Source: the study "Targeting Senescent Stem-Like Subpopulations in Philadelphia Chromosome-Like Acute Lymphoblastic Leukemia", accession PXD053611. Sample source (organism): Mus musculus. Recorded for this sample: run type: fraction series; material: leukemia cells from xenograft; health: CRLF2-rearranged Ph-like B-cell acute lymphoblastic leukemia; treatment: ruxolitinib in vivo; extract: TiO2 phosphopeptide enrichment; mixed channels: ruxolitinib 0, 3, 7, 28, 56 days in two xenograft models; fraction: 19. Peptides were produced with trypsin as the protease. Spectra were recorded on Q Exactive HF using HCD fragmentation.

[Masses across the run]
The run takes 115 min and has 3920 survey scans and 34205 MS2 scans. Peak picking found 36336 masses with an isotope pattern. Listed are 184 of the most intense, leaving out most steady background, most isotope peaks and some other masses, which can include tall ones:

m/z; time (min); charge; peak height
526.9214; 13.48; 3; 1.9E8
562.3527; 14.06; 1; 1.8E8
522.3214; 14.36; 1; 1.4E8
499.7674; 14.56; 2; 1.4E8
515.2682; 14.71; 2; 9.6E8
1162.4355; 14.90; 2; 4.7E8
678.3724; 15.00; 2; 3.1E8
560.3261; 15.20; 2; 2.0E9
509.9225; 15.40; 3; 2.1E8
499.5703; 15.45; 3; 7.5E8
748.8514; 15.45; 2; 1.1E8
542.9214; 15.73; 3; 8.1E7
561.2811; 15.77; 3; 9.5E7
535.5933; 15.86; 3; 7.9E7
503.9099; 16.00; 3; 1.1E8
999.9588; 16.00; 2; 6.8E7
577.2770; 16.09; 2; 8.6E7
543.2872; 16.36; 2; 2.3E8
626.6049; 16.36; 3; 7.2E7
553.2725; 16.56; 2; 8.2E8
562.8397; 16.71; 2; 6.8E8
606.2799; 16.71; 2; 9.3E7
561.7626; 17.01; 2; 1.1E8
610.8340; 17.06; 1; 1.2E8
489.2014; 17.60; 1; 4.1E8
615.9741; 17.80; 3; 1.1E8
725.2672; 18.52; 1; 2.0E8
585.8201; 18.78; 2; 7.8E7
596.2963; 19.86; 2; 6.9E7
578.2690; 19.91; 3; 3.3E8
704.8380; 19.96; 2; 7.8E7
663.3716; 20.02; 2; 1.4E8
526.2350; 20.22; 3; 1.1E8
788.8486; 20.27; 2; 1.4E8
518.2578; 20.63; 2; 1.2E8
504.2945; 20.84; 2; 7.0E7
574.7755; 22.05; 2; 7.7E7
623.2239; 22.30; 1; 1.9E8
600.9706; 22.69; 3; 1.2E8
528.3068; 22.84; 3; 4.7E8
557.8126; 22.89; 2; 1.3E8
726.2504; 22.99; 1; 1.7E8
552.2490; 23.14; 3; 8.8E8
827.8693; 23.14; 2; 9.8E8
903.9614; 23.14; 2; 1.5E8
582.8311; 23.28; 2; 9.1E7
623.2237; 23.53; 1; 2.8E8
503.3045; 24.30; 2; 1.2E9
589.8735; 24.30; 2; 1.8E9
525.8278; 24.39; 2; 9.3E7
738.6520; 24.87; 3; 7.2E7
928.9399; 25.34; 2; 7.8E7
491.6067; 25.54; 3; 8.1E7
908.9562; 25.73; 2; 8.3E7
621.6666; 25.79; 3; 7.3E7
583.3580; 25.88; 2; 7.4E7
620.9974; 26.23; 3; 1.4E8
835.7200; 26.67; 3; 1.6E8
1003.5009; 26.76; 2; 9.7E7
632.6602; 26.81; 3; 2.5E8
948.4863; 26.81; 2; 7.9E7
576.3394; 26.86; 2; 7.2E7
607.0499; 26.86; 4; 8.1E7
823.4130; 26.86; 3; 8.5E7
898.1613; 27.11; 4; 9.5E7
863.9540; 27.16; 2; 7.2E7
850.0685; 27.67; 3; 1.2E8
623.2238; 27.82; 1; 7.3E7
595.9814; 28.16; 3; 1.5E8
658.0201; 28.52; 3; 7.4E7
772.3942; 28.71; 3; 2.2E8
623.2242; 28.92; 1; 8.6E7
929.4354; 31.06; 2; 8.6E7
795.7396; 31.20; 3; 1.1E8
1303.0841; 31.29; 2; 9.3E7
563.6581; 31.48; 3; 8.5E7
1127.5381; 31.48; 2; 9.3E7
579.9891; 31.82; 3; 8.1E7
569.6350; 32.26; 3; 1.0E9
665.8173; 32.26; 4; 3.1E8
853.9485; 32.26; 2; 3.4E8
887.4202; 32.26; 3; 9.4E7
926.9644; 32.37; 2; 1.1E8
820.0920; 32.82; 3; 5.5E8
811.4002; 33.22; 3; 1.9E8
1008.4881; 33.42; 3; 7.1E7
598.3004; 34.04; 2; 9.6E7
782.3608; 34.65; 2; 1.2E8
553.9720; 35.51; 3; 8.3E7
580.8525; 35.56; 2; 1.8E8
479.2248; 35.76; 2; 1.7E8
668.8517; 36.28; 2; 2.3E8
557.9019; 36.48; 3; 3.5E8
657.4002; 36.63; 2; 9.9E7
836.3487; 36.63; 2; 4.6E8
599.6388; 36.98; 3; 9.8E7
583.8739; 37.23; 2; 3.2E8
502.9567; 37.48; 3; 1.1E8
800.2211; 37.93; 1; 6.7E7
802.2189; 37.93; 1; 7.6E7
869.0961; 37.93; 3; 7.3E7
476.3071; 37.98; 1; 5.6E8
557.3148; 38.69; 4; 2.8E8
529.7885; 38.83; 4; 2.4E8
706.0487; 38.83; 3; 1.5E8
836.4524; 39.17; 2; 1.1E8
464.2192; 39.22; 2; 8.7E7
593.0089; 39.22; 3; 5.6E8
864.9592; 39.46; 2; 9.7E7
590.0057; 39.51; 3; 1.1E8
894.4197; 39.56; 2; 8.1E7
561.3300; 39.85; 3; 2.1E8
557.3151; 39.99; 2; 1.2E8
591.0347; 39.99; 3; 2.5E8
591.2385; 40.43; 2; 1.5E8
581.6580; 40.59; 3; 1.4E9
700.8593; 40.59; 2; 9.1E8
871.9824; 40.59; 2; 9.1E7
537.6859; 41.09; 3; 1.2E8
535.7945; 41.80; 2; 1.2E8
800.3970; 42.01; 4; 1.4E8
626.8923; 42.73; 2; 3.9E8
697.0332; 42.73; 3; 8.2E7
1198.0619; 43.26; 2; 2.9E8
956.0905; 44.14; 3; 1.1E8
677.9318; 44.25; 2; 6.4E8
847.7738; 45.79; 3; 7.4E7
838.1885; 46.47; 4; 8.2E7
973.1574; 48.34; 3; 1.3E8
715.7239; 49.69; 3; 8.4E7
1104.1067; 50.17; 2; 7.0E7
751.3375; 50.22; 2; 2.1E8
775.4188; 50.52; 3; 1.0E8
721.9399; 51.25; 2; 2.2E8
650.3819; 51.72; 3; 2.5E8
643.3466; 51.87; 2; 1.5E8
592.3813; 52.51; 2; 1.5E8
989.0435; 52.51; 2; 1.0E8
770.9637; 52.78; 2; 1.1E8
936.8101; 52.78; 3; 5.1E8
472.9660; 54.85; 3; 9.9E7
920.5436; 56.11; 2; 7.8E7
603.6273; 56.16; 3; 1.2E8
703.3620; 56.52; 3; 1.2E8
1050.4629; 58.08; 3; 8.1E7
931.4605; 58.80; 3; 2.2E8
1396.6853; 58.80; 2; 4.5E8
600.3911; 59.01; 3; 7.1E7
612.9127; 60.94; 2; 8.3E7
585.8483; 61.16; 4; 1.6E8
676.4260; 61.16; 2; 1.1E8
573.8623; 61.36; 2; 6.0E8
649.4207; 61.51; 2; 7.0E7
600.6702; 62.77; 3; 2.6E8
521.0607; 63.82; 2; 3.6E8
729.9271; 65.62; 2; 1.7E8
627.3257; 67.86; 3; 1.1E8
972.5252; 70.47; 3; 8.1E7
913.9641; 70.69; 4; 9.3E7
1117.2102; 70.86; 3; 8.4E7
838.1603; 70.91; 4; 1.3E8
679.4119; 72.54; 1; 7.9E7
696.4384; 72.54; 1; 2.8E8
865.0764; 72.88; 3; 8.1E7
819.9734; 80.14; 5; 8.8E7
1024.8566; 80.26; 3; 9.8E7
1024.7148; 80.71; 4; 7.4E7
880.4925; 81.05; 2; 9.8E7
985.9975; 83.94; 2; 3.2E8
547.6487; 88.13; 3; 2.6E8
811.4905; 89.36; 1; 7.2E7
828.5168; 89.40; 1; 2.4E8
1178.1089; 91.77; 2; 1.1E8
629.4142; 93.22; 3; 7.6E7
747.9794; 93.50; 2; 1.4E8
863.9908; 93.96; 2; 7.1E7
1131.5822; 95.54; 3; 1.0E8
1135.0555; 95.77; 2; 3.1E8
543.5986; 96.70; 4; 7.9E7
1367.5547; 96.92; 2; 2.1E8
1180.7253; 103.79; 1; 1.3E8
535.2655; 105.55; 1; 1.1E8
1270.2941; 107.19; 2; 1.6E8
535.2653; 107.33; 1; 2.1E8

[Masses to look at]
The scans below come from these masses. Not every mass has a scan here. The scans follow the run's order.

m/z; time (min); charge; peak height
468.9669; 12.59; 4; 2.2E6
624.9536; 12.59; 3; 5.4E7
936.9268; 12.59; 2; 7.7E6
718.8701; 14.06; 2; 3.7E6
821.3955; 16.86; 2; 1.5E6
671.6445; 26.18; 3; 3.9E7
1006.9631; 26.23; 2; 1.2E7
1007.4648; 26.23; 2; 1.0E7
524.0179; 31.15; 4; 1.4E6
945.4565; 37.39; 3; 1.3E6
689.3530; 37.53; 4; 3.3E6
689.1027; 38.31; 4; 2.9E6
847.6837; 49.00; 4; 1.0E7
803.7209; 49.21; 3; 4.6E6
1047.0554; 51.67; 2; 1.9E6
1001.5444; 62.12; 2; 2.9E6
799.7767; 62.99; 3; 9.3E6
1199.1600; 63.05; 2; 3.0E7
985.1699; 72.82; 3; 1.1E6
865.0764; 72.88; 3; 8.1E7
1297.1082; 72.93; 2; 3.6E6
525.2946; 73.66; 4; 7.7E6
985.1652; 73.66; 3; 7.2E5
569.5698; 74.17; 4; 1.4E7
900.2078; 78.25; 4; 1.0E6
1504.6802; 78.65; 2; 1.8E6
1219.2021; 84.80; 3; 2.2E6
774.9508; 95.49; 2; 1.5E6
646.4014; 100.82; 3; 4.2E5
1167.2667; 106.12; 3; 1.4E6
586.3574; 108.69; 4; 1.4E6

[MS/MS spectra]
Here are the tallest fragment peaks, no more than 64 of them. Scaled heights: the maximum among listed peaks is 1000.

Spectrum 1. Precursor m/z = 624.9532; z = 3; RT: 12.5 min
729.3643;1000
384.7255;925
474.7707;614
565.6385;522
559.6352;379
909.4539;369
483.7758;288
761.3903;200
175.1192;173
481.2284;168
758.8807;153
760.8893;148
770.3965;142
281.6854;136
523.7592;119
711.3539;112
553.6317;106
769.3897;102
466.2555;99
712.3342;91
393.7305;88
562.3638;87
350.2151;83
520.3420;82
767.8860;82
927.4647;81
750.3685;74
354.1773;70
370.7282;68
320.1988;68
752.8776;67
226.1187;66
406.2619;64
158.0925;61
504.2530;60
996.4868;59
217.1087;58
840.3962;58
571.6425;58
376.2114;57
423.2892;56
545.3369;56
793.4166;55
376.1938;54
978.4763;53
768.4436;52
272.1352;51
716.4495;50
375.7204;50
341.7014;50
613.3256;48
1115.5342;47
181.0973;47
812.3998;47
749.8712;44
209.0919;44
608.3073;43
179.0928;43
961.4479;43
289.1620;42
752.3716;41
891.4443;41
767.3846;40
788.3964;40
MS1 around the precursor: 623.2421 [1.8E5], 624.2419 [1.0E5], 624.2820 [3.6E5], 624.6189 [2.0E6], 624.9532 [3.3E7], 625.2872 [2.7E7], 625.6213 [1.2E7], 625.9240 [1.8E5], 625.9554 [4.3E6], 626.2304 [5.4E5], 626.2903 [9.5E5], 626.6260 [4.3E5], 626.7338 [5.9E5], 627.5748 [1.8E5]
Assigned peaks: 175.12 y1, 289.16 y2, 376.19 y3, 504.25 y4, 729.36 y6, 406.26 b1, 562.36 b2, 281.69 b2 2+, 350.22 b3 2+, 158.09 y1-NH3, 272.14 y2-NH3, 711.35 y6-H2O, 712.33 y6-NH3, 812.40 y7-H3PO4, 909.45 y8-H3PO4, 545.34 b2-NH3, 341.70 b3-NH3 2+, 768.44 b4-H3PO4, 384.73 b4-H3PO4 2+, 523.76 b6-H3PO4 2+, 226.12 internal PQ, 354.18 internal PQQ
Call: (tmtpro)-TRHS(ph)PT(ph)PQQSNR, 99%

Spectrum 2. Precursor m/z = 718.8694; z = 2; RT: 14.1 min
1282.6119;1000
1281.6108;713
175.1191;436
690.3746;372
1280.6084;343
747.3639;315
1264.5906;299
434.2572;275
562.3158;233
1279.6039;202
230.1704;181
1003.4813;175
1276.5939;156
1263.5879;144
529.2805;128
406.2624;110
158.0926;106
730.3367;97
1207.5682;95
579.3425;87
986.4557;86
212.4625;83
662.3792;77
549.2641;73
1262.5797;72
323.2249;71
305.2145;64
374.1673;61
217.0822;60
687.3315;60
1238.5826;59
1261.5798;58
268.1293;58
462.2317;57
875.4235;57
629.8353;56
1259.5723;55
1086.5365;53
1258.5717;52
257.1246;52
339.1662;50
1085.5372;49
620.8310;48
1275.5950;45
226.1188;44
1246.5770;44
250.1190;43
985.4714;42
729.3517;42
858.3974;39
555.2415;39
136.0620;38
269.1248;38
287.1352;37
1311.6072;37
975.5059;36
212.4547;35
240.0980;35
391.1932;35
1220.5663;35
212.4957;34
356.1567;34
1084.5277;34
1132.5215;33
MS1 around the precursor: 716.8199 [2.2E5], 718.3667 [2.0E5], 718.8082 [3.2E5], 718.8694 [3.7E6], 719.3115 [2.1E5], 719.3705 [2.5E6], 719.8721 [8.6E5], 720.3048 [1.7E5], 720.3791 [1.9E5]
Assigned peaks: 175.12 y1, 391.19 y3, 462.23 y4, 549.26 y5, 747.36 y7, 875.42 y8, 1003.48 y9, 434.26 b1, 562.32 b2, 690.37 b3, 975.51 b6, 158.09 y1-NH3, 287.14 y2-NH3, 374.17 y3-NH3, 729.35 y7-H2O, 730.34 y7-NH3, 858.40 y8-NH3, 985.47 y9-H2O, 986.46 y9-NH3, 406.26 a1, 662.38 a3, 305.21 whole tag
Call: (tmtpro)-EQQPTSASER, 99%

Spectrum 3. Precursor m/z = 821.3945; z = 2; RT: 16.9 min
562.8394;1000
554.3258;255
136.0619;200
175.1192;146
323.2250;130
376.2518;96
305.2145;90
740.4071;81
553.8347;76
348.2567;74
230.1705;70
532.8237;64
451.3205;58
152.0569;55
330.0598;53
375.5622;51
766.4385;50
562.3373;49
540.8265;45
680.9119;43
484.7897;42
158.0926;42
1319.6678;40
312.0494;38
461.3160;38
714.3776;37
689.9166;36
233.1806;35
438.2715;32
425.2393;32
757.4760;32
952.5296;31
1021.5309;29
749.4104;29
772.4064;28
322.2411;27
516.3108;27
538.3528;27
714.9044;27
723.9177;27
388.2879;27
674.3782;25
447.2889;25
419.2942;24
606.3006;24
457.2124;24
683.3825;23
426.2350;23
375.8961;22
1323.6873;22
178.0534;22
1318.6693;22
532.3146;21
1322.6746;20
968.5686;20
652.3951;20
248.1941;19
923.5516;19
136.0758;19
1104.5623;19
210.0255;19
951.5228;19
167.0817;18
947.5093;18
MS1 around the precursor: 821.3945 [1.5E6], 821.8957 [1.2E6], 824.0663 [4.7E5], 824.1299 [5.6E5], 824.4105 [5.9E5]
Assigned peaks: 451.32 y1, 538.35 y2, 652.40 y3, 766.44 y4, 376.25 b1, 447.29 b2, 749.41 y4-NH3, 516.31 b3-H3PO4, 348.26 a1, 419.29 a2, 772.41 prec-H3PO4 2+, 305.21 whole tag
Call: (tmtpro)-AAS(ph)M(ox)DNNSK(tmtpro), 90%

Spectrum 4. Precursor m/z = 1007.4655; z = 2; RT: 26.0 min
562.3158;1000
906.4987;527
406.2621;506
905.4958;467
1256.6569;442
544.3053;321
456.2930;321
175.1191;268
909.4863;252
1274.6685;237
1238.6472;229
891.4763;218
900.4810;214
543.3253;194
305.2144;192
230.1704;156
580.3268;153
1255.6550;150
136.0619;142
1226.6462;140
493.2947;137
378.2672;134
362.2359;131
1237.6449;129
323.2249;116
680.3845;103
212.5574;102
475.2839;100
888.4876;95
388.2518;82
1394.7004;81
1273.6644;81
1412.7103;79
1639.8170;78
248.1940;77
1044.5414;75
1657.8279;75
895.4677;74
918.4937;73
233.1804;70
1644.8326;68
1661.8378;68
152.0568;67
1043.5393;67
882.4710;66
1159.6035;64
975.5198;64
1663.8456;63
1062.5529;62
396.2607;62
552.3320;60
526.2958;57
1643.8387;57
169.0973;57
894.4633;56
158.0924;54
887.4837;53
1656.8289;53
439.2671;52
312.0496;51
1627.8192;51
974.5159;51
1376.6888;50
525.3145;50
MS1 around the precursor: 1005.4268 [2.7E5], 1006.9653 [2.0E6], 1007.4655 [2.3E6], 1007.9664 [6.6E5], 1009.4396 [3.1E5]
Assigned peaks: 175.12 y1, 456.29 y4, 543.33 y5, 680.38 y6, 905.50 y8, 406.26 b1, 493.29 b2, 158.09 y1-NH3, 439.27 y4-NH3, 525.31 y5-H2O, 526.30 y5-NH3, 887.48 y8-H2O, 974.52 y9-H3PO4, 1255.66 y12-H3PO4, 475.28 b2-H2O, 562.32 b3-H3PO4, 378.27 a1, 305.21 whole tag, 888.49 y8-H2O isotope, 906.50 y8 isotope, 975.52 y9-H3PO4 isotope, 1256.66 y12-H3PO4 isotope
Call: (tmtpro)-TSS(ph)PPSS(ph)PQHSPALR at M+1, 60% / (tmtpro)-TSSPPS(ph)S(ph)PQHSPALR at M+1, 35%

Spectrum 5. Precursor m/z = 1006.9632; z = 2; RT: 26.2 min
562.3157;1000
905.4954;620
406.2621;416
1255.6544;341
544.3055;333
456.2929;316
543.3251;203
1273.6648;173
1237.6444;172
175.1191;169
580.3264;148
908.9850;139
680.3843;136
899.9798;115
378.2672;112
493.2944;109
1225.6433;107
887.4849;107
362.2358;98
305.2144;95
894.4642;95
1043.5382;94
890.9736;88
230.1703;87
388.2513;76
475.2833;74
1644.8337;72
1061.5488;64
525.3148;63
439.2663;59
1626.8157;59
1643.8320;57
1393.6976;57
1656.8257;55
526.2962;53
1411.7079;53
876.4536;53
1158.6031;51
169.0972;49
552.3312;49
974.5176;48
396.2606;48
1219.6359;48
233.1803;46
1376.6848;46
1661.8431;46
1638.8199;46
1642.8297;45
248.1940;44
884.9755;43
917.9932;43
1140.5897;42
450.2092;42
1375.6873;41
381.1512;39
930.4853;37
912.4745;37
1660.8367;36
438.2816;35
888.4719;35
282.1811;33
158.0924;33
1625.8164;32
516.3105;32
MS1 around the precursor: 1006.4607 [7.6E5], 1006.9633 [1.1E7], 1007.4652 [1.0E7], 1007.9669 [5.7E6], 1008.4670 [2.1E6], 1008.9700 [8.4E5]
Assigned peaks: 175.12 y1, 456.29 y4, 543.33 y5, 680.38 y6, 905.50 y8, 406.26 b1, 493.29 b2, 158.09 y1-NH3, 438.28 y4-H2O, 439.27 y4-NH3, 525.31 y5-H2O, 526.30 y5-NH3, 887.48 y8-H2O, 888.47 y8-NH3, 974.52 y9-H3PO4, 1061.55 y10-H3PO4, 1158.60 y11-H3PO4, 1255.65 y12-H3PO4, 475.28 b2-H2O, 562.32 b3-H3PO4, 378.27 a1, 169.10 internal PA, 282.18 internal PAL, 450.21 internal PQHS, 305.21 whole tag
Call: (tmtpro)-TSS(ph)PPSS(ph)PQHSPALR, 95%

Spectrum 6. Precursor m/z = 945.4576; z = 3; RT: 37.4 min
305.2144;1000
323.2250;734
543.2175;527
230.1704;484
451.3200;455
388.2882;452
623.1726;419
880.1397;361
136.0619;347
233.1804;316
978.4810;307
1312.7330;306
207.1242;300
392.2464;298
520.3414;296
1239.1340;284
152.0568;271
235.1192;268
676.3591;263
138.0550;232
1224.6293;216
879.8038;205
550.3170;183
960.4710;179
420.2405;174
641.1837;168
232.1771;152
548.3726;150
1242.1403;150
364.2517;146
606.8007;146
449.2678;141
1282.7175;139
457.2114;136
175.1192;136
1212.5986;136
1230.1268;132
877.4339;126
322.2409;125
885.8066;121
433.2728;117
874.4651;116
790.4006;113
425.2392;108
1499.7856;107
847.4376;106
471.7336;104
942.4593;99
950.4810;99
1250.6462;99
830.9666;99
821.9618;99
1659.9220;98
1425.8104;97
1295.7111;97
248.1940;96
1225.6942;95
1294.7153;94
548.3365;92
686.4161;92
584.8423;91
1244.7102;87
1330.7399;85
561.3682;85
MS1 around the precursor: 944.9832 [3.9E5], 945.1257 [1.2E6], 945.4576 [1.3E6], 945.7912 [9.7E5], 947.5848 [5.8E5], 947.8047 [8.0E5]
Assigned peaks: 451.32 y1, 392.25 b1, 449.27 b2, 550.32 b3, 520.34 y2-H3PO4, 584.84 y9-H3PO4 2+, 1225.69 y10-H3PO4, 1312.73 y11-H3PO4, 1425.81 y12-H3PO4, 1659.92 y14-H3PO4, 676.36 b5-H3PO4, 790.40 b7-H3PO4, 877.43 b8-H3PO4, 978.48 b9-H3PO4, 1212.60 b11-H3PO4, 606.80 b11-H3PO4 2+, 364.25 a1, 305.21 whole tag
Call: (tmtpro)-SGTGS(ph)GGSTPHISGPGPGRPSS(ph)K(tmtpro) at M+1, 65% / (tmtpro)-SGTGSGGS(ph)TPHISGPGPGRPSS(ph)K(tmtpro) at M+1, 10% / (tmtpro)-SGTGSGGST(ph)PHISGPGPGRPSS(ph)K(tmtpro) at M+1, 10%

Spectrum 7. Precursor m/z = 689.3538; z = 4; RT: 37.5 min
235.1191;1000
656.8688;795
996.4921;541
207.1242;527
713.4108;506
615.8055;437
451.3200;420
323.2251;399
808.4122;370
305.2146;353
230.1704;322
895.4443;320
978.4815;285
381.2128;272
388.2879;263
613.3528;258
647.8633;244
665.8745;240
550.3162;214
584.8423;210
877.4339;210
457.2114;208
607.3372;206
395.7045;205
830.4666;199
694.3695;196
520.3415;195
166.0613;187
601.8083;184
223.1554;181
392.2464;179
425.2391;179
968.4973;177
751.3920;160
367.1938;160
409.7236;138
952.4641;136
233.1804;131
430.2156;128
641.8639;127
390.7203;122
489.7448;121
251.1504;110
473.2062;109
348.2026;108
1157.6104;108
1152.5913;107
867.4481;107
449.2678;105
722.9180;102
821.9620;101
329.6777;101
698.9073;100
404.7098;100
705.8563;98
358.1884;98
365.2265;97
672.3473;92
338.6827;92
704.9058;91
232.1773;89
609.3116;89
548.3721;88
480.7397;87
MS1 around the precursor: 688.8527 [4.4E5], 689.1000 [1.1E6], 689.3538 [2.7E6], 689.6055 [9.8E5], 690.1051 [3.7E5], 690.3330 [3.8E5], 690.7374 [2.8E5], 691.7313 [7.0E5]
Assigned peaks: 451.32 y1, 705.86 y11 2+, 392.25 b1, 449.27 b2, 550.32 b3, 607.34 b4, 694.37 b5, 751.39 b6, 808.41 b7, 895.44 b8, 996.49 b9, 615.81 b11 2+, 672.35 b12 2+, 520.34 y2-H3PO4, 584.84 y9-H3PO4 2+, 613.35 y10-H3PO4 2+, 656.87 y11-H3PO4 2+, 713.41 y12-H3PO4 2+, 830.47 y14-H3PO4 2+, 877.43 b8-H2O, 978.48 b9-H2O, 867.45 a8, 968.50 a9, 207.12 internal PH-CO, 223.16 internal HI-CO, 235.12 internal PH, 251.15 internal HI, 348.20 internal PHI, 305.21 whole tag
Call: (tmtpro)-SGTGSGGSTPHISGPGPGRPSS(ph)K(tmtpro) at M+1, 95%

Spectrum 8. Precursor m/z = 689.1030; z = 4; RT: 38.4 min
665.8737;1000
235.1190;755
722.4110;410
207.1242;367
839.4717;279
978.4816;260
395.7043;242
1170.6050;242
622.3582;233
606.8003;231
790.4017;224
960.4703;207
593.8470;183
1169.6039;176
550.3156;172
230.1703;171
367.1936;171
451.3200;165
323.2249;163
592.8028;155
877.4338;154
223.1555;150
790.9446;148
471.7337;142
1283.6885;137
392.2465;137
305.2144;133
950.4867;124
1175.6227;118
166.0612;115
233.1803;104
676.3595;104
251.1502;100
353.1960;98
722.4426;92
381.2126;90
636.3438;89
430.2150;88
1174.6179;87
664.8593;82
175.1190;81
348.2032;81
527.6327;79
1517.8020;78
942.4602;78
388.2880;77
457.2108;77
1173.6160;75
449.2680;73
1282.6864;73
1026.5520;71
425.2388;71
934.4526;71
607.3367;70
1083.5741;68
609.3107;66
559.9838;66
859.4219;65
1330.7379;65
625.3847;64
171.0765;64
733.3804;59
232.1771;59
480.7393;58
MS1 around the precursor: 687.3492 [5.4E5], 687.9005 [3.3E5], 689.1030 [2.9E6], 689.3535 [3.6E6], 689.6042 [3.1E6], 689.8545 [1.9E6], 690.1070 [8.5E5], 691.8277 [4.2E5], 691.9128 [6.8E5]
Assigned peaks: 451.32 y1, 625.38 y3, 722.44 y4, 593.85 y9 2+, 622.36 y10 2+, 1330.74 y11, 665.87 y11 2+, 722.41 y12 2+, 790.94 y13 2+, 527.63 y13 3+, 839.47 y14 2+, 559.98 y14 3+, 392.25 b1, 449.27 b2, 550.32 b3, 607.34 b4, 676.36 b5-H3PO4, 733.38 b6-H3PO4, 790.40 b7-H3PO4, 877.43 b8-H3PO4, 978.48 b9-H3PO4, 606.80 b11-H3PO4 2+, 207.12 internal PH-CO, 223.16 internal HI-CO, 235.12 internal PH, 251.15 internal HI, 348.20 internal PHI, 305.21 whole tag
Call: (tmtpro)-SGTGS(ph)GGSTPHISGPGPGRPSSK(tmtpro), 98%

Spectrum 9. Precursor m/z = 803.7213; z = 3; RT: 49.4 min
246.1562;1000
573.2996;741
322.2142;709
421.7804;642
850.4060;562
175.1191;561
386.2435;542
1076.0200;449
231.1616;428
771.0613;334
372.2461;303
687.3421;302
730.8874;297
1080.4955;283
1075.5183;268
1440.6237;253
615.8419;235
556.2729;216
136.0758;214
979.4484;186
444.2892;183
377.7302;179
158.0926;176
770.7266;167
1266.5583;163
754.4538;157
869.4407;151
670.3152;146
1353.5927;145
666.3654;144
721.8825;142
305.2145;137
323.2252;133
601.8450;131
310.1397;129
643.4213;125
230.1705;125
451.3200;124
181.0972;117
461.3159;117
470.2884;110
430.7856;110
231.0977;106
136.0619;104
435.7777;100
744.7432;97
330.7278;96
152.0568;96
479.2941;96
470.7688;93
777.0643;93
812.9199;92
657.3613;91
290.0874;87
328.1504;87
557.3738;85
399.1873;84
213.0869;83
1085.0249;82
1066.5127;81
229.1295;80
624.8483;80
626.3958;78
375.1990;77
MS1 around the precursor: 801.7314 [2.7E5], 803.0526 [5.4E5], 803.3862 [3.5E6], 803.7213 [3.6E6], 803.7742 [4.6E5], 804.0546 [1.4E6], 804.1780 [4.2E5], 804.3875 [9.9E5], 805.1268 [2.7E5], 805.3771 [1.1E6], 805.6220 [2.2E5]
Assigned peaks: -
Call: no reliable match

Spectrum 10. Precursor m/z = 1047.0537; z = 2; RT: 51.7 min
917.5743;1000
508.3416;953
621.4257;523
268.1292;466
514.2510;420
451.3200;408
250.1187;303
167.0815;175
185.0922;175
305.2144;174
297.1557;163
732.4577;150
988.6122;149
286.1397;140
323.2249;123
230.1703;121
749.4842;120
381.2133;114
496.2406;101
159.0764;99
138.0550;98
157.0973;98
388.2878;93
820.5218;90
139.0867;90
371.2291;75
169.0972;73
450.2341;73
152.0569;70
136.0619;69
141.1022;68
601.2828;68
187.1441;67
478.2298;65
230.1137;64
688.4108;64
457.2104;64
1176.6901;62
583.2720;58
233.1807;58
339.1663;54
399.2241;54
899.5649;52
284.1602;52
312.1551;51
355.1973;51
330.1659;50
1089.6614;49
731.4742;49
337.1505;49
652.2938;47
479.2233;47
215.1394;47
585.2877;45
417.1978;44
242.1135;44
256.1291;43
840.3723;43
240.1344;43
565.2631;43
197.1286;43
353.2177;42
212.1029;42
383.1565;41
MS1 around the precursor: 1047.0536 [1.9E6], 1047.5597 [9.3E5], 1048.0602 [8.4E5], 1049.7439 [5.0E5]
Assigned peaks: 451.32 y1, 508.34 y2, 621.43 y3, 749.48 y4, 820.52 y5, 917.57 y6, 988.61 y7, 1089.66 y8, 1176.69 y9, 159.08 b2, 230.11 b3, 731.47 y4-H2O, 732.46 y4-NH3, 212.10 b3-H2O, 141.10 internal AP-CO, 157.10 internal PS-CO, 167.08 internal PS-H2O, 169.10 internal AP, 185.09 internal PS, 187.14 internal TL-CO, 197.13 internal TL-H2O, 215.14 internal TL, 240.13 internal AAP, 256.13 internal APS, 268.13 internal PST-H2O, 286.14 internal PST, 297.16 internal PAQ, 312.16 internal TLD-H2O, 330.17 internal TLD, 399.22 internal PSTL, 417.20 internal STLD, 514.25 internal PSTLD, 601.28 internal PSTLDS, 305.21 whole tag
Call: SAAPSTLDSSSTAPAQLGK(tmtpro), 99%

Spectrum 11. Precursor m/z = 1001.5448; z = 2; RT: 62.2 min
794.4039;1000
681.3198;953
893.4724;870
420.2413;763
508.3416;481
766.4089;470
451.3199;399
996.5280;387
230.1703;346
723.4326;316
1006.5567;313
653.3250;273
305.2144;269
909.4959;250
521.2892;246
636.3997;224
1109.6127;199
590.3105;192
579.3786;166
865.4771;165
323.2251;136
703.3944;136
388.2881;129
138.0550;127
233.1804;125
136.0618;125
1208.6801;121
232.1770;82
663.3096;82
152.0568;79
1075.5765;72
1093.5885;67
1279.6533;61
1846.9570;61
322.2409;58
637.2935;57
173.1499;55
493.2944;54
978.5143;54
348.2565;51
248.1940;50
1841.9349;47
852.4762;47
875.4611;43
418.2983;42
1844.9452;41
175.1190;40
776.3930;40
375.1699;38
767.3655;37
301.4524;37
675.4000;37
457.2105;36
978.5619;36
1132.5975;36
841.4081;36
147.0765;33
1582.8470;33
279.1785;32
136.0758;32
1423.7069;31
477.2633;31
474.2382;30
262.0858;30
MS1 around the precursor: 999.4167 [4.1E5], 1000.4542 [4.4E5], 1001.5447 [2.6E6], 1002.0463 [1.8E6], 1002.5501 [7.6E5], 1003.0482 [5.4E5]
Assigned peaks: 451.32 y1, 508.34 y2, 579.38 y3, 636.40 y4, 723.43 y5, 852.48 y6, 909.50 y7, 996.53 y8, 1109.61 y9, 1208.68 y10, 1582.85 y13, 420.24 b1, 521.29 b2, 681.32 b3, 794.40 b4, 893.47 b5, 1006.56 b6, 1093.59 b7, 1279.65 b9, 1423.71 b11, 978.51 y8-H2O, 663.31 b3-H2O, 776.39 b4-H2O, 875.46 b5-H2O, 1075.58 b7-H2O, 1132.60 b8-H2O, 493.29 a2, 653.33 a3, 766.41 a4, 865.48 a5, 978.56 a6, 262.09 internal TC(cam), 375.17 internal TC(cam)I, 474.24 internal TC(cam)IV, 305.21 whole tag
Call: (tmtpro)-DTC(cam)IVISGESGAGK(tmtpro), 99%

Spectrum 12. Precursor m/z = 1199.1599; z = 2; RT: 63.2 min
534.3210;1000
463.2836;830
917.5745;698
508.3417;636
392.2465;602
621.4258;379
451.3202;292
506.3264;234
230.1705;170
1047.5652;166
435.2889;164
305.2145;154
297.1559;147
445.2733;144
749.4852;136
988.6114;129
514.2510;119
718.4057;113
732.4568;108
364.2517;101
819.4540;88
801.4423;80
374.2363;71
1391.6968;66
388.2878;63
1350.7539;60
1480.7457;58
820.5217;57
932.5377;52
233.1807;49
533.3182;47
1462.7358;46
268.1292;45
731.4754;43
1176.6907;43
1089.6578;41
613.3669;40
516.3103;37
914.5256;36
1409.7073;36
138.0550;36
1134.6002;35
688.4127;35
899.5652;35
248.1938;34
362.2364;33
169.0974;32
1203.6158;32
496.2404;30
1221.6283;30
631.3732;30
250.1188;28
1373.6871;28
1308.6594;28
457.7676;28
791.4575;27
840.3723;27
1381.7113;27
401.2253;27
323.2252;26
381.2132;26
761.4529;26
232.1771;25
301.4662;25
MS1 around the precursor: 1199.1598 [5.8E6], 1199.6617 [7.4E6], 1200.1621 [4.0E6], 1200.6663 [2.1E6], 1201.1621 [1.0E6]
Relative to scan 10, this peptide measures about 304.21 Da heavier. The peaks in common include that scan's y2, y3, y4, y5, y6, y7, y8 and y9. Moved by the same mass: scan 10's b2 to 463.28, b3 to 534.32.
Assigned peaks: 451.32 y1, 508.34 y2, 621.43 y3, 749.49 y4, 820.52 y5, 917.57 y6, 988.61 y7, 1089.66 y8, 1176.69 y9, 1350.75 y11, 392.25 b1, 463.28 b2, 534.32 b3, 631.37 b4, 718.41 b5, 819.45 b6, 932.54 b7, 1047.57 b8, 1134.60 b9, 1221.63 b10, 1308.66 b11, 1409.71 b12, 1480.75 b13, 731.48 y4-H2O, 732.46 y4-NH3, 445.27 b2-H2O, 516.31 b3-H2O, 613.37 b4-H2O, 801.44 b6-H2O, 914.53 b7-H2O, 1203.62 b10-H2O, 1391.70 b12-H2O, 1462.74 b13-H2O, 364.25 a1, 435.29 a2, 506.33 a3, 791.46 a6, 1381.71 a12, 169.10 internal AP, 297.16 internal PAQ, 514.25 internal PSTLD, 305.21 whole tag
Call: (tmtpro)-SAAPSTLDSSSTAPAQLGK(tmtpro), 99%

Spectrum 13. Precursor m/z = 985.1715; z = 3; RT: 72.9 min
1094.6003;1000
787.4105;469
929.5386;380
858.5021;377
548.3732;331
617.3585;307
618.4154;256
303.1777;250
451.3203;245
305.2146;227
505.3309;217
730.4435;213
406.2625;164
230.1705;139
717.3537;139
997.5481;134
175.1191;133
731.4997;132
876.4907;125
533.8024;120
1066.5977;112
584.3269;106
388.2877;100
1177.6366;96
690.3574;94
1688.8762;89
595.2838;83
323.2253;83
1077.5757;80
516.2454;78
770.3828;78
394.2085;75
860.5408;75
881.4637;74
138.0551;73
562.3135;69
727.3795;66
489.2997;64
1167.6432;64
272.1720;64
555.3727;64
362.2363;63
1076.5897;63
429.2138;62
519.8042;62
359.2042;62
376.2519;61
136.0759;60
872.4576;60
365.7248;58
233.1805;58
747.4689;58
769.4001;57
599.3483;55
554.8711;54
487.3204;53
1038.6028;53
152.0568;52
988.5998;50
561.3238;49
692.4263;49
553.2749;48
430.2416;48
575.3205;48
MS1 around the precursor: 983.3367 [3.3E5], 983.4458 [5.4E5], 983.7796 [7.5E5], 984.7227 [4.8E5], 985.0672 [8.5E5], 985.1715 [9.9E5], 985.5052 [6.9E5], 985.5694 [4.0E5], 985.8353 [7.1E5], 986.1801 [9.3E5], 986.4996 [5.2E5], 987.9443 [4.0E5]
Assigned peaks: 175.12 y1, 272.17 y2, 359.20 y3, 430.24 y4, 690.36 y6, 787.41 y7, 394.21 y7 2+, 997.55 y9, 1094.60 y10, 489.30 b2, 617.36 b3, 730.44 b4, 858.50 b5, 929.54 b6, 1066.60 b7, 533.80 b7 2+, 1167.64 b8, 584.33 b8 2+, 769.40 y7-H2O, 770.38 y7-NH3, 1076.59 y10-H2O, 1077.58 y10-NH3, 1177.64 y11-H3PO4, 1688.88 y16-H3PO4, 599.35 b3-H2O, 575.32 b8-H2O 2+, 881.46 b14-H3PO4 2+, 1038.60 a7, 429.21 internal PPYA, 516.25 internal PPYAS, 136.08 immonium Y, 305.21 whole tag
Call: (tmtpro)-PSQLQAHTPASQQT(ph)PPLPPYASPR, 95%

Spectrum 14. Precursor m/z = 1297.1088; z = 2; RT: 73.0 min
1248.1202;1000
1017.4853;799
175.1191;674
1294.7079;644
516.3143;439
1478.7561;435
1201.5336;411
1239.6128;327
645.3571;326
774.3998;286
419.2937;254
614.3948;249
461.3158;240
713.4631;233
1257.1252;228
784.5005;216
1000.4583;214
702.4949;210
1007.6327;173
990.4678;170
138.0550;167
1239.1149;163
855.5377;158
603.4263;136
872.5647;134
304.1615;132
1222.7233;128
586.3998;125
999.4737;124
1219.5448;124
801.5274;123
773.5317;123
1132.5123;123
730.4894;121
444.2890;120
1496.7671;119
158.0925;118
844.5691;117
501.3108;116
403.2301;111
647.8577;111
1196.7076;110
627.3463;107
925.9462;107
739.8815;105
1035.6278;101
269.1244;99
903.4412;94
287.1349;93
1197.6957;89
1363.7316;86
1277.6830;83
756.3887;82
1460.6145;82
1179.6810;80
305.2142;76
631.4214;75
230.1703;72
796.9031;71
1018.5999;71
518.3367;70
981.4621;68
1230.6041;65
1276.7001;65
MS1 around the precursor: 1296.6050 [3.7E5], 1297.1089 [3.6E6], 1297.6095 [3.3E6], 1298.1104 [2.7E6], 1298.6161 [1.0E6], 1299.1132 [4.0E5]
Assigned peaks: 175.12 y1, 304.16 y2, 403.23 y3, 516.31 y4, 645.36 y5, 774.40 y6, 903.44 y7, 1017.49 y8, 1132.51 y9, 461.32 b1, 518.34 b2, 631.42 b3, 730.49 b4, 801.53 b5, 872.56 b6, 1035.63 b7, 1179.68 b9, 1294.71 b10, 647.86 b10 2+, 158.09 y1-NH3, 287.13 y2-NH3, 627.35 y5-H2O, 756.39 y6-H2O, 999.47 y8-H2O, 1000.46 y8-NH3, 1201.53 y10-H3PO4, 1460.61 y13-H3PO4, 501.31 b2-NH3, 614.39 b3-NH3, 713.46 b4-NH3, 784.50 b5-NH3, 855.54 b6-NH3, 1018.60 b7-NH3, 1276.70 b10-H2O, 1277.68 b10-NH3, 1363.73 b11-H3PO4, 1478.76 b12-H3PO4, 739.88 b12-H3PO4 2+, 796.90 b13-H3PO4 2+, 925.95 b15-H3PO4 2+, 990.47 b16-H3PO4 2+, 603.43 a3, 702.49 a4, 773.53 a5, 844.57 a6, 1007.63 a7, 1248.12 prec-H3PO4 2+, 305.21 whole tag
Call: (tmtpro)-RGLVAAYSGDS(ph)DNEEELVER, 99%

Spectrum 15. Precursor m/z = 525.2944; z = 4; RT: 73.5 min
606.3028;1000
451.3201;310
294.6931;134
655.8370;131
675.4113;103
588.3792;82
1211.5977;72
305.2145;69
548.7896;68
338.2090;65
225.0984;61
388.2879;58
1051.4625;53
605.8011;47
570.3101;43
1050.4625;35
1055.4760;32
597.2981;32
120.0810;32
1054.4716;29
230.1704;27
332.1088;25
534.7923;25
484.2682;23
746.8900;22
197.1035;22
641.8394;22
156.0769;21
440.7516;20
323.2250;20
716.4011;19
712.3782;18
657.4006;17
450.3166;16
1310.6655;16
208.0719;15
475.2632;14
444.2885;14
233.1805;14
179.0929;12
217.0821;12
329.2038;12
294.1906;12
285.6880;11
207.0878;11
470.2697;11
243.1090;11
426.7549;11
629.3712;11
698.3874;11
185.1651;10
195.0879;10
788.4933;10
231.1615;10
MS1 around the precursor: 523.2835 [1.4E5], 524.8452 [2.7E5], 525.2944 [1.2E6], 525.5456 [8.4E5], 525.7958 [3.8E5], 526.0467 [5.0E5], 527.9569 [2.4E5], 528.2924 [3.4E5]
Assigned peaks: 451.32 y1, 588.38 y2, 294.69 y2 2+, 675.41 y3, 338.21 y3 2+, 788.49 y4, 444.29 y5 2+, 231.16 b1 2+, 440.75 b5 2+, 484.27 b6 2+, 548.79 b7 2+, 1211.60 b8, 606.30 b8 2+, 1310.67 b9, 655.84 b9 2+, 712.38 b10 2+, 657.40 y3-H2O, 329.20 y3-H2O 2+, 629.37 b3-NH3, 716.40 b4-NH3, 475.26 b6-H2O 2+, 597.30 b8-H2O 2+, 746.89 b11-H2O 2+, 197.10 internal SH-CO, 207.09 internal SH-H2O, 217.08 internal SE, 225.10 internal SH, 332.11 internal SED, 120.08 immonium F, 305.21 whole tag
Call: (tmtpro)-RQGSFSEDVISHK(tmtpro), 99%

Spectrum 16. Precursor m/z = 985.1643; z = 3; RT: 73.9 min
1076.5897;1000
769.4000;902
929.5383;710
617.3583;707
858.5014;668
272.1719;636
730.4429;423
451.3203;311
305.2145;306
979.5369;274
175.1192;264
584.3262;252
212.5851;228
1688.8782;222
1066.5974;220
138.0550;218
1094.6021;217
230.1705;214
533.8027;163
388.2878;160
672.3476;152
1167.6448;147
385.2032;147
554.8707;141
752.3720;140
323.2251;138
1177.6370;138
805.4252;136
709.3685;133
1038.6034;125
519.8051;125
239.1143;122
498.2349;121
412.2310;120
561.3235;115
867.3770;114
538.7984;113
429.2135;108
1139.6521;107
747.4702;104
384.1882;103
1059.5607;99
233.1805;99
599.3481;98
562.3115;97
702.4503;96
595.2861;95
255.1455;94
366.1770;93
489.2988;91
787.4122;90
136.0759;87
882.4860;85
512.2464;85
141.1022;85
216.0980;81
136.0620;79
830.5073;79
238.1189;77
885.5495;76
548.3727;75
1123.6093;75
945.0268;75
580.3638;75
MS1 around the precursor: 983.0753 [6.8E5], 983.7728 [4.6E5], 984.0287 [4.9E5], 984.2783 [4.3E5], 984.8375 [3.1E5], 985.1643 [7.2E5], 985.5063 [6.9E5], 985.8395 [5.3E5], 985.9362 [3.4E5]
The same precursor as scan 13. A modification may sit on another residue here, which would move the fragments between the two sites. Recurring here: scan 13's b5, b6, b7, b7 2+, b8, b8 2+, y1 and y2.
Assigned peaks: 175.12 y1, 272.17 y2, 867.38 y7, 489.30 b2, 617.36 b3, 730.44 b4, 858.50 b5, 929.54 b6, 1066.60 b7, 533.80 b7 2+, 1167.64 b8, 584.33 b8 2+, 255.15 y2-NH3, 412.23 y4-H3PO4, 672.35 y6-H3PO4, 769.40 y7-H3PO4, 385.20 y7-H3PO4 2+, 882.49 y8-H3PO4, 979.54 y9-H3PO4, 1076.59 y10-H3PO4, 538.80 y10-H3PO4 2+, 1177.64 y11-H3PO4, 1688.88 y16-H3PO4, 599.35 b3-H2O, 702.45 a4, 830.51 a5, 1038.60 a7, 1139.65 a8, 216.10 internal SQ, 239.11 internal HT, 384.19 internal PASQ, 429.21 internal PPYA, 512.25 internal PASQQ, 136.08 immonium Y, 305.21 whole tag
Call: (tmtpro)-PSQLQAHTPASQQTPPLPPYAS(ph)PR, 99%

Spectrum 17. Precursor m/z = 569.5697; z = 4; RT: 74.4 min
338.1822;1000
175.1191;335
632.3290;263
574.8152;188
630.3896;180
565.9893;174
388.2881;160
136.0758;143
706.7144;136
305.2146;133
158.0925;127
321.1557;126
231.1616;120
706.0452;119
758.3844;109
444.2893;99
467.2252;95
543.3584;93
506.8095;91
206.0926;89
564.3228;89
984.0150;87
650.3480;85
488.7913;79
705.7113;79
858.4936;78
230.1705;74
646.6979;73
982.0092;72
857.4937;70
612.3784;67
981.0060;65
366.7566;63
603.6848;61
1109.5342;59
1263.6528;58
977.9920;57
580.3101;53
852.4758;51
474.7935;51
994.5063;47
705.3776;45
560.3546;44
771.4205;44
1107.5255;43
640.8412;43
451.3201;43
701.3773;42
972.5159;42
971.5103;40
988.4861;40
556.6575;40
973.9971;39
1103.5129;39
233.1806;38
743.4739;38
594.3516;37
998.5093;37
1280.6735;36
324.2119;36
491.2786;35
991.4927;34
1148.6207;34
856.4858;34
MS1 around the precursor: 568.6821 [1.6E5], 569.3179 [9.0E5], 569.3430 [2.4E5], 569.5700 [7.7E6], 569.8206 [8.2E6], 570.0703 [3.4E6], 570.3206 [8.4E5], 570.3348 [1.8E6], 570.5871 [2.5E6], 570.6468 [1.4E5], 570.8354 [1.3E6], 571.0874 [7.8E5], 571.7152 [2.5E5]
Assigned peaks: 175.12 y1, 338.18 y2, 467.23 y3, 580.31 y4, 506.81 y5 2+, 564.32 y6 2+, 650.35 y8 2+, 758.38 y10 2+, 231.16 b1 2+, 324.21 b3 2+, 488.79 b6 2+, 1148.62 b8, 574.82 b8 2+, 1263.65 b9, 632.33 b9 2+, 565.99 b10 3+, 603.68 b11 3+, 646.70 b12 3+, 158.09 y1-NH3, 321.16 y2-NH3, 543.36 b2-NH3, 630.39 b3-NH3, 743.47 b4-NH3, 136.08 immonium Y, 305.21 whole tag
Call: (tmtpro)-RVSISEGDDK(tmtpro)IEYR, 99%

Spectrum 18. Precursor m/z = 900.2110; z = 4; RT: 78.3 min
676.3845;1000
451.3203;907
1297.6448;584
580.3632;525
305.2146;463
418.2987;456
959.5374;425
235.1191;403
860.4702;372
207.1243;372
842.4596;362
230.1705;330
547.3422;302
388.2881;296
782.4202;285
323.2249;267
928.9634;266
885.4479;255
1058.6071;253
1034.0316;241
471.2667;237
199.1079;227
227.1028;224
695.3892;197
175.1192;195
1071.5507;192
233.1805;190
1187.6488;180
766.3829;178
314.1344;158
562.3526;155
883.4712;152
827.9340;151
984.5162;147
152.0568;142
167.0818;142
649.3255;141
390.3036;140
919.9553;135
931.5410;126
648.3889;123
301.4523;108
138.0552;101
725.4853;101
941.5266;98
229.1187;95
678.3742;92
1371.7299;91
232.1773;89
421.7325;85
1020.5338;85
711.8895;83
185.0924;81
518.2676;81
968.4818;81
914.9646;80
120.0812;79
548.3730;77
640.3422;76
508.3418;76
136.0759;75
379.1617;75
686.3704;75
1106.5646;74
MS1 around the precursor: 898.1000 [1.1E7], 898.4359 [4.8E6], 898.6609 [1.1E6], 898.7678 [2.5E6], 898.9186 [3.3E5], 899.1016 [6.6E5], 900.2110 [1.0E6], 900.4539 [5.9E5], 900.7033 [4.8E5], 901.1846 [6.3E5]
Assigned peaks: 451.32 y1, 580.36 y2, 695.39 y3, 782.42 y4, 883.47 y5, 984.52 y6, 1071.55 y7, 1297.64 y9, 649.33 y9 2+, 766.38 y11 2+, 914.96 y14 2+, 418.30 b1, 547.34 b2, 676.38 b3, 860.47 b5, 959.54 b6, 1058.61 b7, 1187.65 b8, 827.93 b12 2+, 885.45 b13 2+, 928.96 b14 2+, 1034.03 b16 2+, 968.48 b24 3+, 562.35 y2-H2O, 842.46 b5-H2O, 941.53 b6-H2O, 1371.73 b10-H2O, 919.96 b14-H2O 2+, 390.30 a1, 648.39 a3, 931.54 a6, 167.08 internal PS-H2O, 185.09 internal PS, 199.11 internal EP-CO, 207.12 internal PH-CO, 227.10 internal EP, 229.12 internal VE, 235.12 internal PH, 314.13 internal EPS, 305.21 whole tag
Call: (tmtpro)-IEEPSVVETTHQDSPLPHPESTTSDEK(tmtpro), 99%

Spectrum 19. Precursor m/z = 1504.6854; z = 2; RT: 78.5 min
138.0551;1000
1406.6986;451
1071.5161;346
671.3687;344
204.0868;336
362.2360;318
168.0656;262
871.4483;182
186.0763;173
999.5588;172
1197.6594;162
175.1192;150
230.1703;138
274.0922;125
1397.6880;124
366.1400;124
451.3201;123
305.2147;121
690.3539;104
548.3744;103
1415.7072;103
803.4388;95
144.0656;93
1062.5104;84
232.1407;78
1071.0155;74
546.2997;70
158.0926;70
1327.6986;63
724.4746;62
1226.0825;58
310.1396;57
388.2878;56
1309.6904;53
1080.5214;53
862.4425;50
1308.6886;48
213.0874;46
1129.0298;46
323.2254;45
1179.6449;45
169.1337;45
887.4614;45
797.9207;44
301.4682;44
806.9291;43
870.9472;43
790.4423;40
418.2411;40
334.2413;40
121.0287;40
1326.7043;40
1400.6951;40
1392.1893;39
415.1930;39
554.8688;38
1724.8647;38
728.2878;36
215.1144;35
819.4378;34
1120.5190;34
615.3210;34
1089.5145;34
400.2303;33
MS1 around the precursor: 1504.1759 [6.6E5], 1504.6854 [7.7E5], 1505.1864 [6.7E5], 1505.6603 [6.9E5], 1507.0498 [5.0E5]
Assigned peaks: 175.12 y1, 232.14 y2, 418.24 y4, 546.30 y6, 690.35 y8, 803.44 y9, 999.56 y11, 1197.66 y13, 1326.70 y14, 870.95 y17 2+, 362.24 b1, 671.37 b4, 158.09 y1-NH3, 215.11 y2-NH3, 400.23 y4-H2O, 615.32 y7-H2O, 1179.64 y13-H2O, 1308.69 y14-H2O, 797.92 y16-NH3 2+, 862.44 y17-NH3 2+, 887.46 b6-H3PO4, 334.24 a1, 310.14 internal PPD, 415.19 internal EER, 305.21 whole tag, 871.45 y17 2+ isotope, 1309.69 y14-H2O isotope, 1327.70 y14 isotope
Call: (tmtpro)-GPPDFS(ph)S(ph)DEEREPTPVLGSGASVGR at M+1, 80% / another sequence or form, 20%

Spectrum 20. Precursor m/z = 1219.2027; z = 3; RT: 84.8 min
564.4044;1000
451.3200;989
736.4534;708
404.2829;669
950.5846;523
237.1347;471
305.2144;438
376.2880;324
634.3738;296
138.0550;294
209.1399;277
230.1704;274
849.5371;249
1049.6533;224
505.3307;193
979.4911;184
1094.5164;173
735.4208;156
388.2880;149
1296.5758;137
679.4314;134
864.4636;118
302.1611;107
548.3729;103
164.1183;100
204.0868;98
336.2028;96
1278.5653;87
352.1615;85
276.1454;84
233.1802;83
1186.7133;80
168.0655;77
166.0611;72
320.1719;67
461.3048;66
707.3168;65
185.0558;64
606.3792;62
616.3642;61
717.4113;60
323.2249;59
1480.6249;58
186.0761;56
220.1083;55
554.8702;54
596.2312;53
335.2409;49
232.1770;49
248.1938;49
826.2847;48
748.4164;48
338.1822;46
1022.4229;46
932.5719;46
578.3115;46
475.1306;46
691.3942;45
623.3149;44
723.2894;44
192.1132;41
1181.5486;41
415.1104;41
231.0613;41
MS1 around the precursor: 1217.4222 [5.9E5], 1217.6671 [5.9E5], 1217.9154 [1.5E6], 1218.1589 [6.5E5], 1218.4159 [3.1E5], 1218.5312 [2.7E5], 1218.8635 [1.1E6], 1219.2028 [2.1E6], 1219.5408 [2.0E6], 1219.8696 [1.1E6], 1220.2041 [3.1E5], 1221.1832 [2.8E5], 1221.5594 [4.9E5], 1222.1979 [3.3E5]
Assigned peaks: 451.32 y1, 564.40 y2, 679.43 y3, 736.45 y4, 849.54 y5, 950.58 y6, 1049.65 y7, 1186.71 y8, 404.28 b1, 505.33 b2, 634.37 b3, 735.42 b4, 864.46 b5, 979.49 b6, 1094.52 b7, 1181.55 b8, 1296.58 b9, 932.57 y6-H2O, 616.36 b3-H2O, 717.41 b4-H2O, 1278.57 b9-H2O, 1480.62 b11-H3PO4, 376.29 a1, 606.38 a3, 209.14 internal VH-CO, 231.06 internal DD, 237.13 internal VH, 320.17 internal HVT-H2O, 336.20 internal VHV, 338.18 internal HVT, 352.16 internal DVH, 475.13 internal DDDE, 305.21 whole tag
Call: (tmtpro)-VTETEDDSDS(ph)DSDDDEDDVHVTIGDIK(tmtpro) at M+1, 50% / (tmtpro)-VTETEDDSDSDS(ph)DDDEDDVHVTIGDIK(tmtpro) at M+1, 45%

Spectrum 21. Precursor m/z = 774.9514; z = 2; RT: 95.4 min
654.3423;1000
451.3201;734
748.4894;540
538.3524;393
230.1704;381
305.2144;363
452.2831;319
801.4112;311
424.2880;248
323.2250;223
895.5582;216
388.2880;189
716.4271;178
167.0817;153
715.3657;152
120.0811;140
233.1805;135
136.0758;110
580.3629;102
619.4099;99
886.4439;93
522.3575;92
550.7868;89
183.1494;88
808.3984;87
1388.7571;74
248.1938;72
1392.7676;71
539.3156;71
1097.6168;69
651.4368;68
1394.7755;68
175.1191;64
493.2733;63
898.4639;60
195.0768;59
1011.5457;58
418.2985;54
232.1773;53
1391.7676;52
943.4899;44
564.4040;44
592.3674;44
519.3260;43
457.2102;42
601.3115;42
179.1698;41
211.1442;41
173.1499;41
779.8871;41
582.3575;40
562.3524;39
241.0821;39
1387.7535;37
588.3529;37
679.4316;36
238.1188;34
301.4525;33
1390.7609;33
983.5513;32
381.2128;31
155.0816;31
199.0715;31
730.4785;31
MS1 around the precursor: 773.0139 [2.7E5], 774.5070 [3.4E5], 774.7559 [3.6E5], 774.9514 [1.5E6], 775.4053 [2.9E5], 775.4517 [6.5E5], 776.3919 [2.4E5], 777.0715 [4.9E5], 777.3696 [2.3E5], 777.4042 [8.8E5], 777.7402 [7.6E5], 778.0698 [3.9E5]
Assigned peaks: 451.32 y1, 538.35 y2, 651.44 y3, 748.49 y4, 895.56 y5, 1097.62 y7, 452.28 b1, 539.32 b2, 654.34 b3, 801.41 b4, 898.46 b5, 1011.55 b6, 730.48 y4-H2O, 424.29 a1, 983.55 a6, 183.15 internal PL-CO, 211.14 internal PL, 120.08 immonium F, 305.21 whole tag
Call: (tmtpro)-FSDFPLSK(tmtpro), 99%

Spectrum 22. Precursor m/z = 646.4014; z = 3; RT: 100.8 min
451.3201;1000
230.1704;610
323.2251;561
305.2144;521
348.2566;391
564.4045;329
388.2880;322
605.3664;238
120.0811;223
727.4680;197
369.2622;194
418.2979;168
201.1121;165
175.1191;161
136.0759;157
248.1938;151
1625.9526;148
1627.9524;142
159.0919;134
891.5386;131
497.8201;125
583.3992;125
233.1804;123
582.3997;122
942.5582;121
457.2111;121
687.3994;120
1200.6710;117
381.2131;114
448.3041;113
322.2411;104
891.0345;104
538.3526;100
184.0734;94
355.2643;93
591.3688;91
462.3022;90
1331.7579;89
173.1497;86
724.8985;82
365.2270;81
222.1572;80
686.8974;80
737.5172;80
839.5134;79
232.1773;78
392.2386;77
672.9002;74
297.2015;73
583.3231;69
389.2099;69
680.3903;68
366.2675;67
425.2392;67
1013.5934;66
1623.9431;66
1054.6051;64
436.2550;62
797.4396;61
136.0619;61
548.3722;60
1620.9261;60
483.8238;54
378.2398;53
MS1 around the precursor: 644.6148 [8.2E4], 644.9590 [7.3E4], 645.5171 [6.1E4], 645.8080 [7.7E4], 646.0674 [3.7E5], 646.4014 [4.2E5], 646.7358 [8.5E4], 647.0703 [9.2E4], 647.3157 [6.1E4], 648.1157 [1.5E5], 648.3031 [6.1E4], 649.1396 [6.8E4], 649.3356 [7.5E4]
Assigned peaks: 451.32 y1, 564.40 y2, 727.47 y3, 942.56 y5, 1013.59 y6, 737.52 b1, 369.26 b1 2+, 462.30 b2 2+, 497.82 b3 2+, 605.37 b5 2+, 686.90 b6 2+, 136.08 immonium Y, 159.09 immonium W, 305.21 whole tag, 687.40 b6 2+ isotope
Call: (tmtpro)-K(tmtpro)WASQYLK(tmtpro) at M+1, 99%

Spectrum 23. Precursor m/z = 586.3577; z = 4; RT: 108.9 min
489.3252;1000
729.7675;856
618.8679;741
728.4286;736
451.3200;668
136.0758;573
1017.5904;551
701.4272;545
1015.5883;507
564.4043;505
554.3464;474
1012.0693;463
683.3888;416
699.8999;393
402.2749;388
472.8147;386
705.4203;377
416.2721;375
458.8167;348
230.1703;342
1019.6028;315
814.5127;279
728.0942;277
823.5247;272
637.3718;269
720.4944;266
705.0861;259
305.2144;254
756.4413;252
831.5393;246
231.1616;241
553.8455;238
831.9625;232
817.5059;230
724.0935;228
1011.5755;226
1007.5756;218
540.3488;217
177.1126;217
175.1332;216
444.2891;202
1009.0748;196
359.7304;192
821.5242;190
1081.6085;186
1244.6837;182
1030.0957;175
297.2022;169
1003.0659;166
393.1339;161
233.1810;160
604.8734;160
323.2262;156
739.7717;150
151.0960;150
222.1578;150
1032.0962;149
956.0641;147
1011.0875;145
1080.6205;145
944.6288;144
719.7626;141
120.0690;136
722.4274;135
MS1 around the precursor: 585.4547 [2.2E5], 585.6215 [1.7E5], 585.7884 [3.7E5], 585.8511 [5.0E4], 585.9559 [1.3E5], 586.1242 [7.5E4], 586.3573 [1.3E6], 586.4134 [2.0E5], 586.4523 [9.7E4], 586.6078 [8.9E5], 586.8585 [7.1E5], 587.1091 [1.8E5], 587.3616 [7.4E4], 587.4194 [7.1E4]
Assigned peaks: 451.32 y1, 564.40 y2, 720.49 y4, 489.33 y6 2+, 553.85 y7 2+, 699.90 y9 2+, 756.44 y10 2+, 231.16 b1 2+, 359.73 b4 2+, 831.54 b5, 416.27 b5 2+, 944.63 b6, 472.81 b6 2+, 554.35 b7 2+, 618.87 b8 2+, 683.39 b9 2+, 701.43 b4-NH3, 814.51 b5-NH3, 831.96 b12-NH3 2+, 136.08 immonium Y, 305.21 whole tag
Call: (tmtpro)-RISGLIYEETRGVLK(tmtpro), 99%

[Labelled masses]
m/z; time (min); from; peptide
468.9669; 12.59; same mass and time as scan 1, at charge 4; (tmtpro)-TRHS(ph)PT(ph)PQQSNR
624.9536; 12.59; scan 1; (tmtpro)-TRHS(ph)PT(ph)PQQSNR
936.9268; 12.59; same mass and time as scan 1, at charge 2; (tmtpro)-TRHS(ph)PT(ph)PQQSNR
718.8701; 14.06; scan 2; (tmtpro)-EQQPTSASER
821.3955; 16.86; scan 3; (tmtpro)-AAS(ph)M(ox)DNNSK(tmtpro)
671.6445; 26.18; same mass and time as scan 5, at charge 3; (tmtpro)-TSS(ph)PPSS(ph)PQHSPALR
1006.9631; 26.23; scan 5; (tmtpro)-TSS(ph)PPSS(ph)PQHSPALR
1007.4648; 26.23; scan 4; (tmtpro)-TSS(ph)PPSS(ph)PQHSPALR at M+1 (site uncertain)
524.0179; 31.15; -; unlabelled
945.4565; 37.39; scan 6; (tmtpro)-SGTGS(ph)GGSTPHISGPGPGRPSS(ph)K(tmtpro) at M+1 (site uncertain)
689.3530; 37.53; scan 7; (tmtpro)-SGTGSGGSTPHISGPGPGRPSS(ph)K(tmtpro) at M+1
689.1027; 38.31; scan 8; (tmtpro)-SGTGS(ph)GGSTPHISGPGPGRPSSK(tmtpro)
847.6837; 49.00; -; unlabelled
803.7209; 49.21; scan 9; unlabelled
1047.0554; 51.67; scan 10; SAAPSTLDSSSTAPAQLGK(tmtpro)
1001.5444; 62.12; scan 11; (tmtpro)-DTC(cam)IVISGESGAGK(tmtpro)
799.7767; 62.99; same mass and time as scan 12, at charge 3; (tmtpro)-SAAPSTLDSSSTAPAQLGK(tmtpro)
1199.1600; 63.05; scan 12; (tmtpro)-SAAPSTLDSSSTAPAQLGK(tmtpro)
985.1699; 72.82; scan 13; (tmtpro)-PSQLQAHTPASQQT(ph)PPLPPYASPR
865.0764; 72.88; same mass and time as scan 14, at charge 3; (tmtpro)-RGLVAAYSGDS(ph)DNEEELVER
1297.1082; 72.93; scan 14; (tmtpro)-RGLVAAYSGDS(ph)DNEEELVER
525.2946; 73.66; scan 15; (tmtpro)-RQGSFSEDVISHK(tmtpro)
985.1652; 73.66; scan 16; (tmtpro)-PSQLQAHTPASQQTPPLPPYAS(ph)PR
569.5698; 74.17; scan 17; (tmtpro)-RVSISEGDDK(tmtpro)IEYR
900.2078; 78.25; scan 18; (tmtpro)-IEEPSVVETTHQDSPLPHPESTTSDEK(tmtpro)
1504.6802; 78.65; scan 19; (tmtpro)-GPPDFS(ph)S(ph)DEEREPTPVLGSGASVGR at M+1 (uncertain)
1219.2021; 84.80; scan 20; (tmtpro)-VTETEDDSDS(ph)DSDDDEDDVHVTIGDIK(tmtpro) at M+1 (site uncertain)
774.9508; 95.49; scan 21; (tmtpro)-FSDFPLSK(tmtpro)
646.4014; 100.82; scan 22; (tmtpro)-K(tmtpro)WASQYLK(tmtpro) at M+1
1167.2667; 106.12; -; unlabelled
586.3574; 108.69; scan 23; (tmtpro)-RISGLIYEETRGVLK(tmtpro)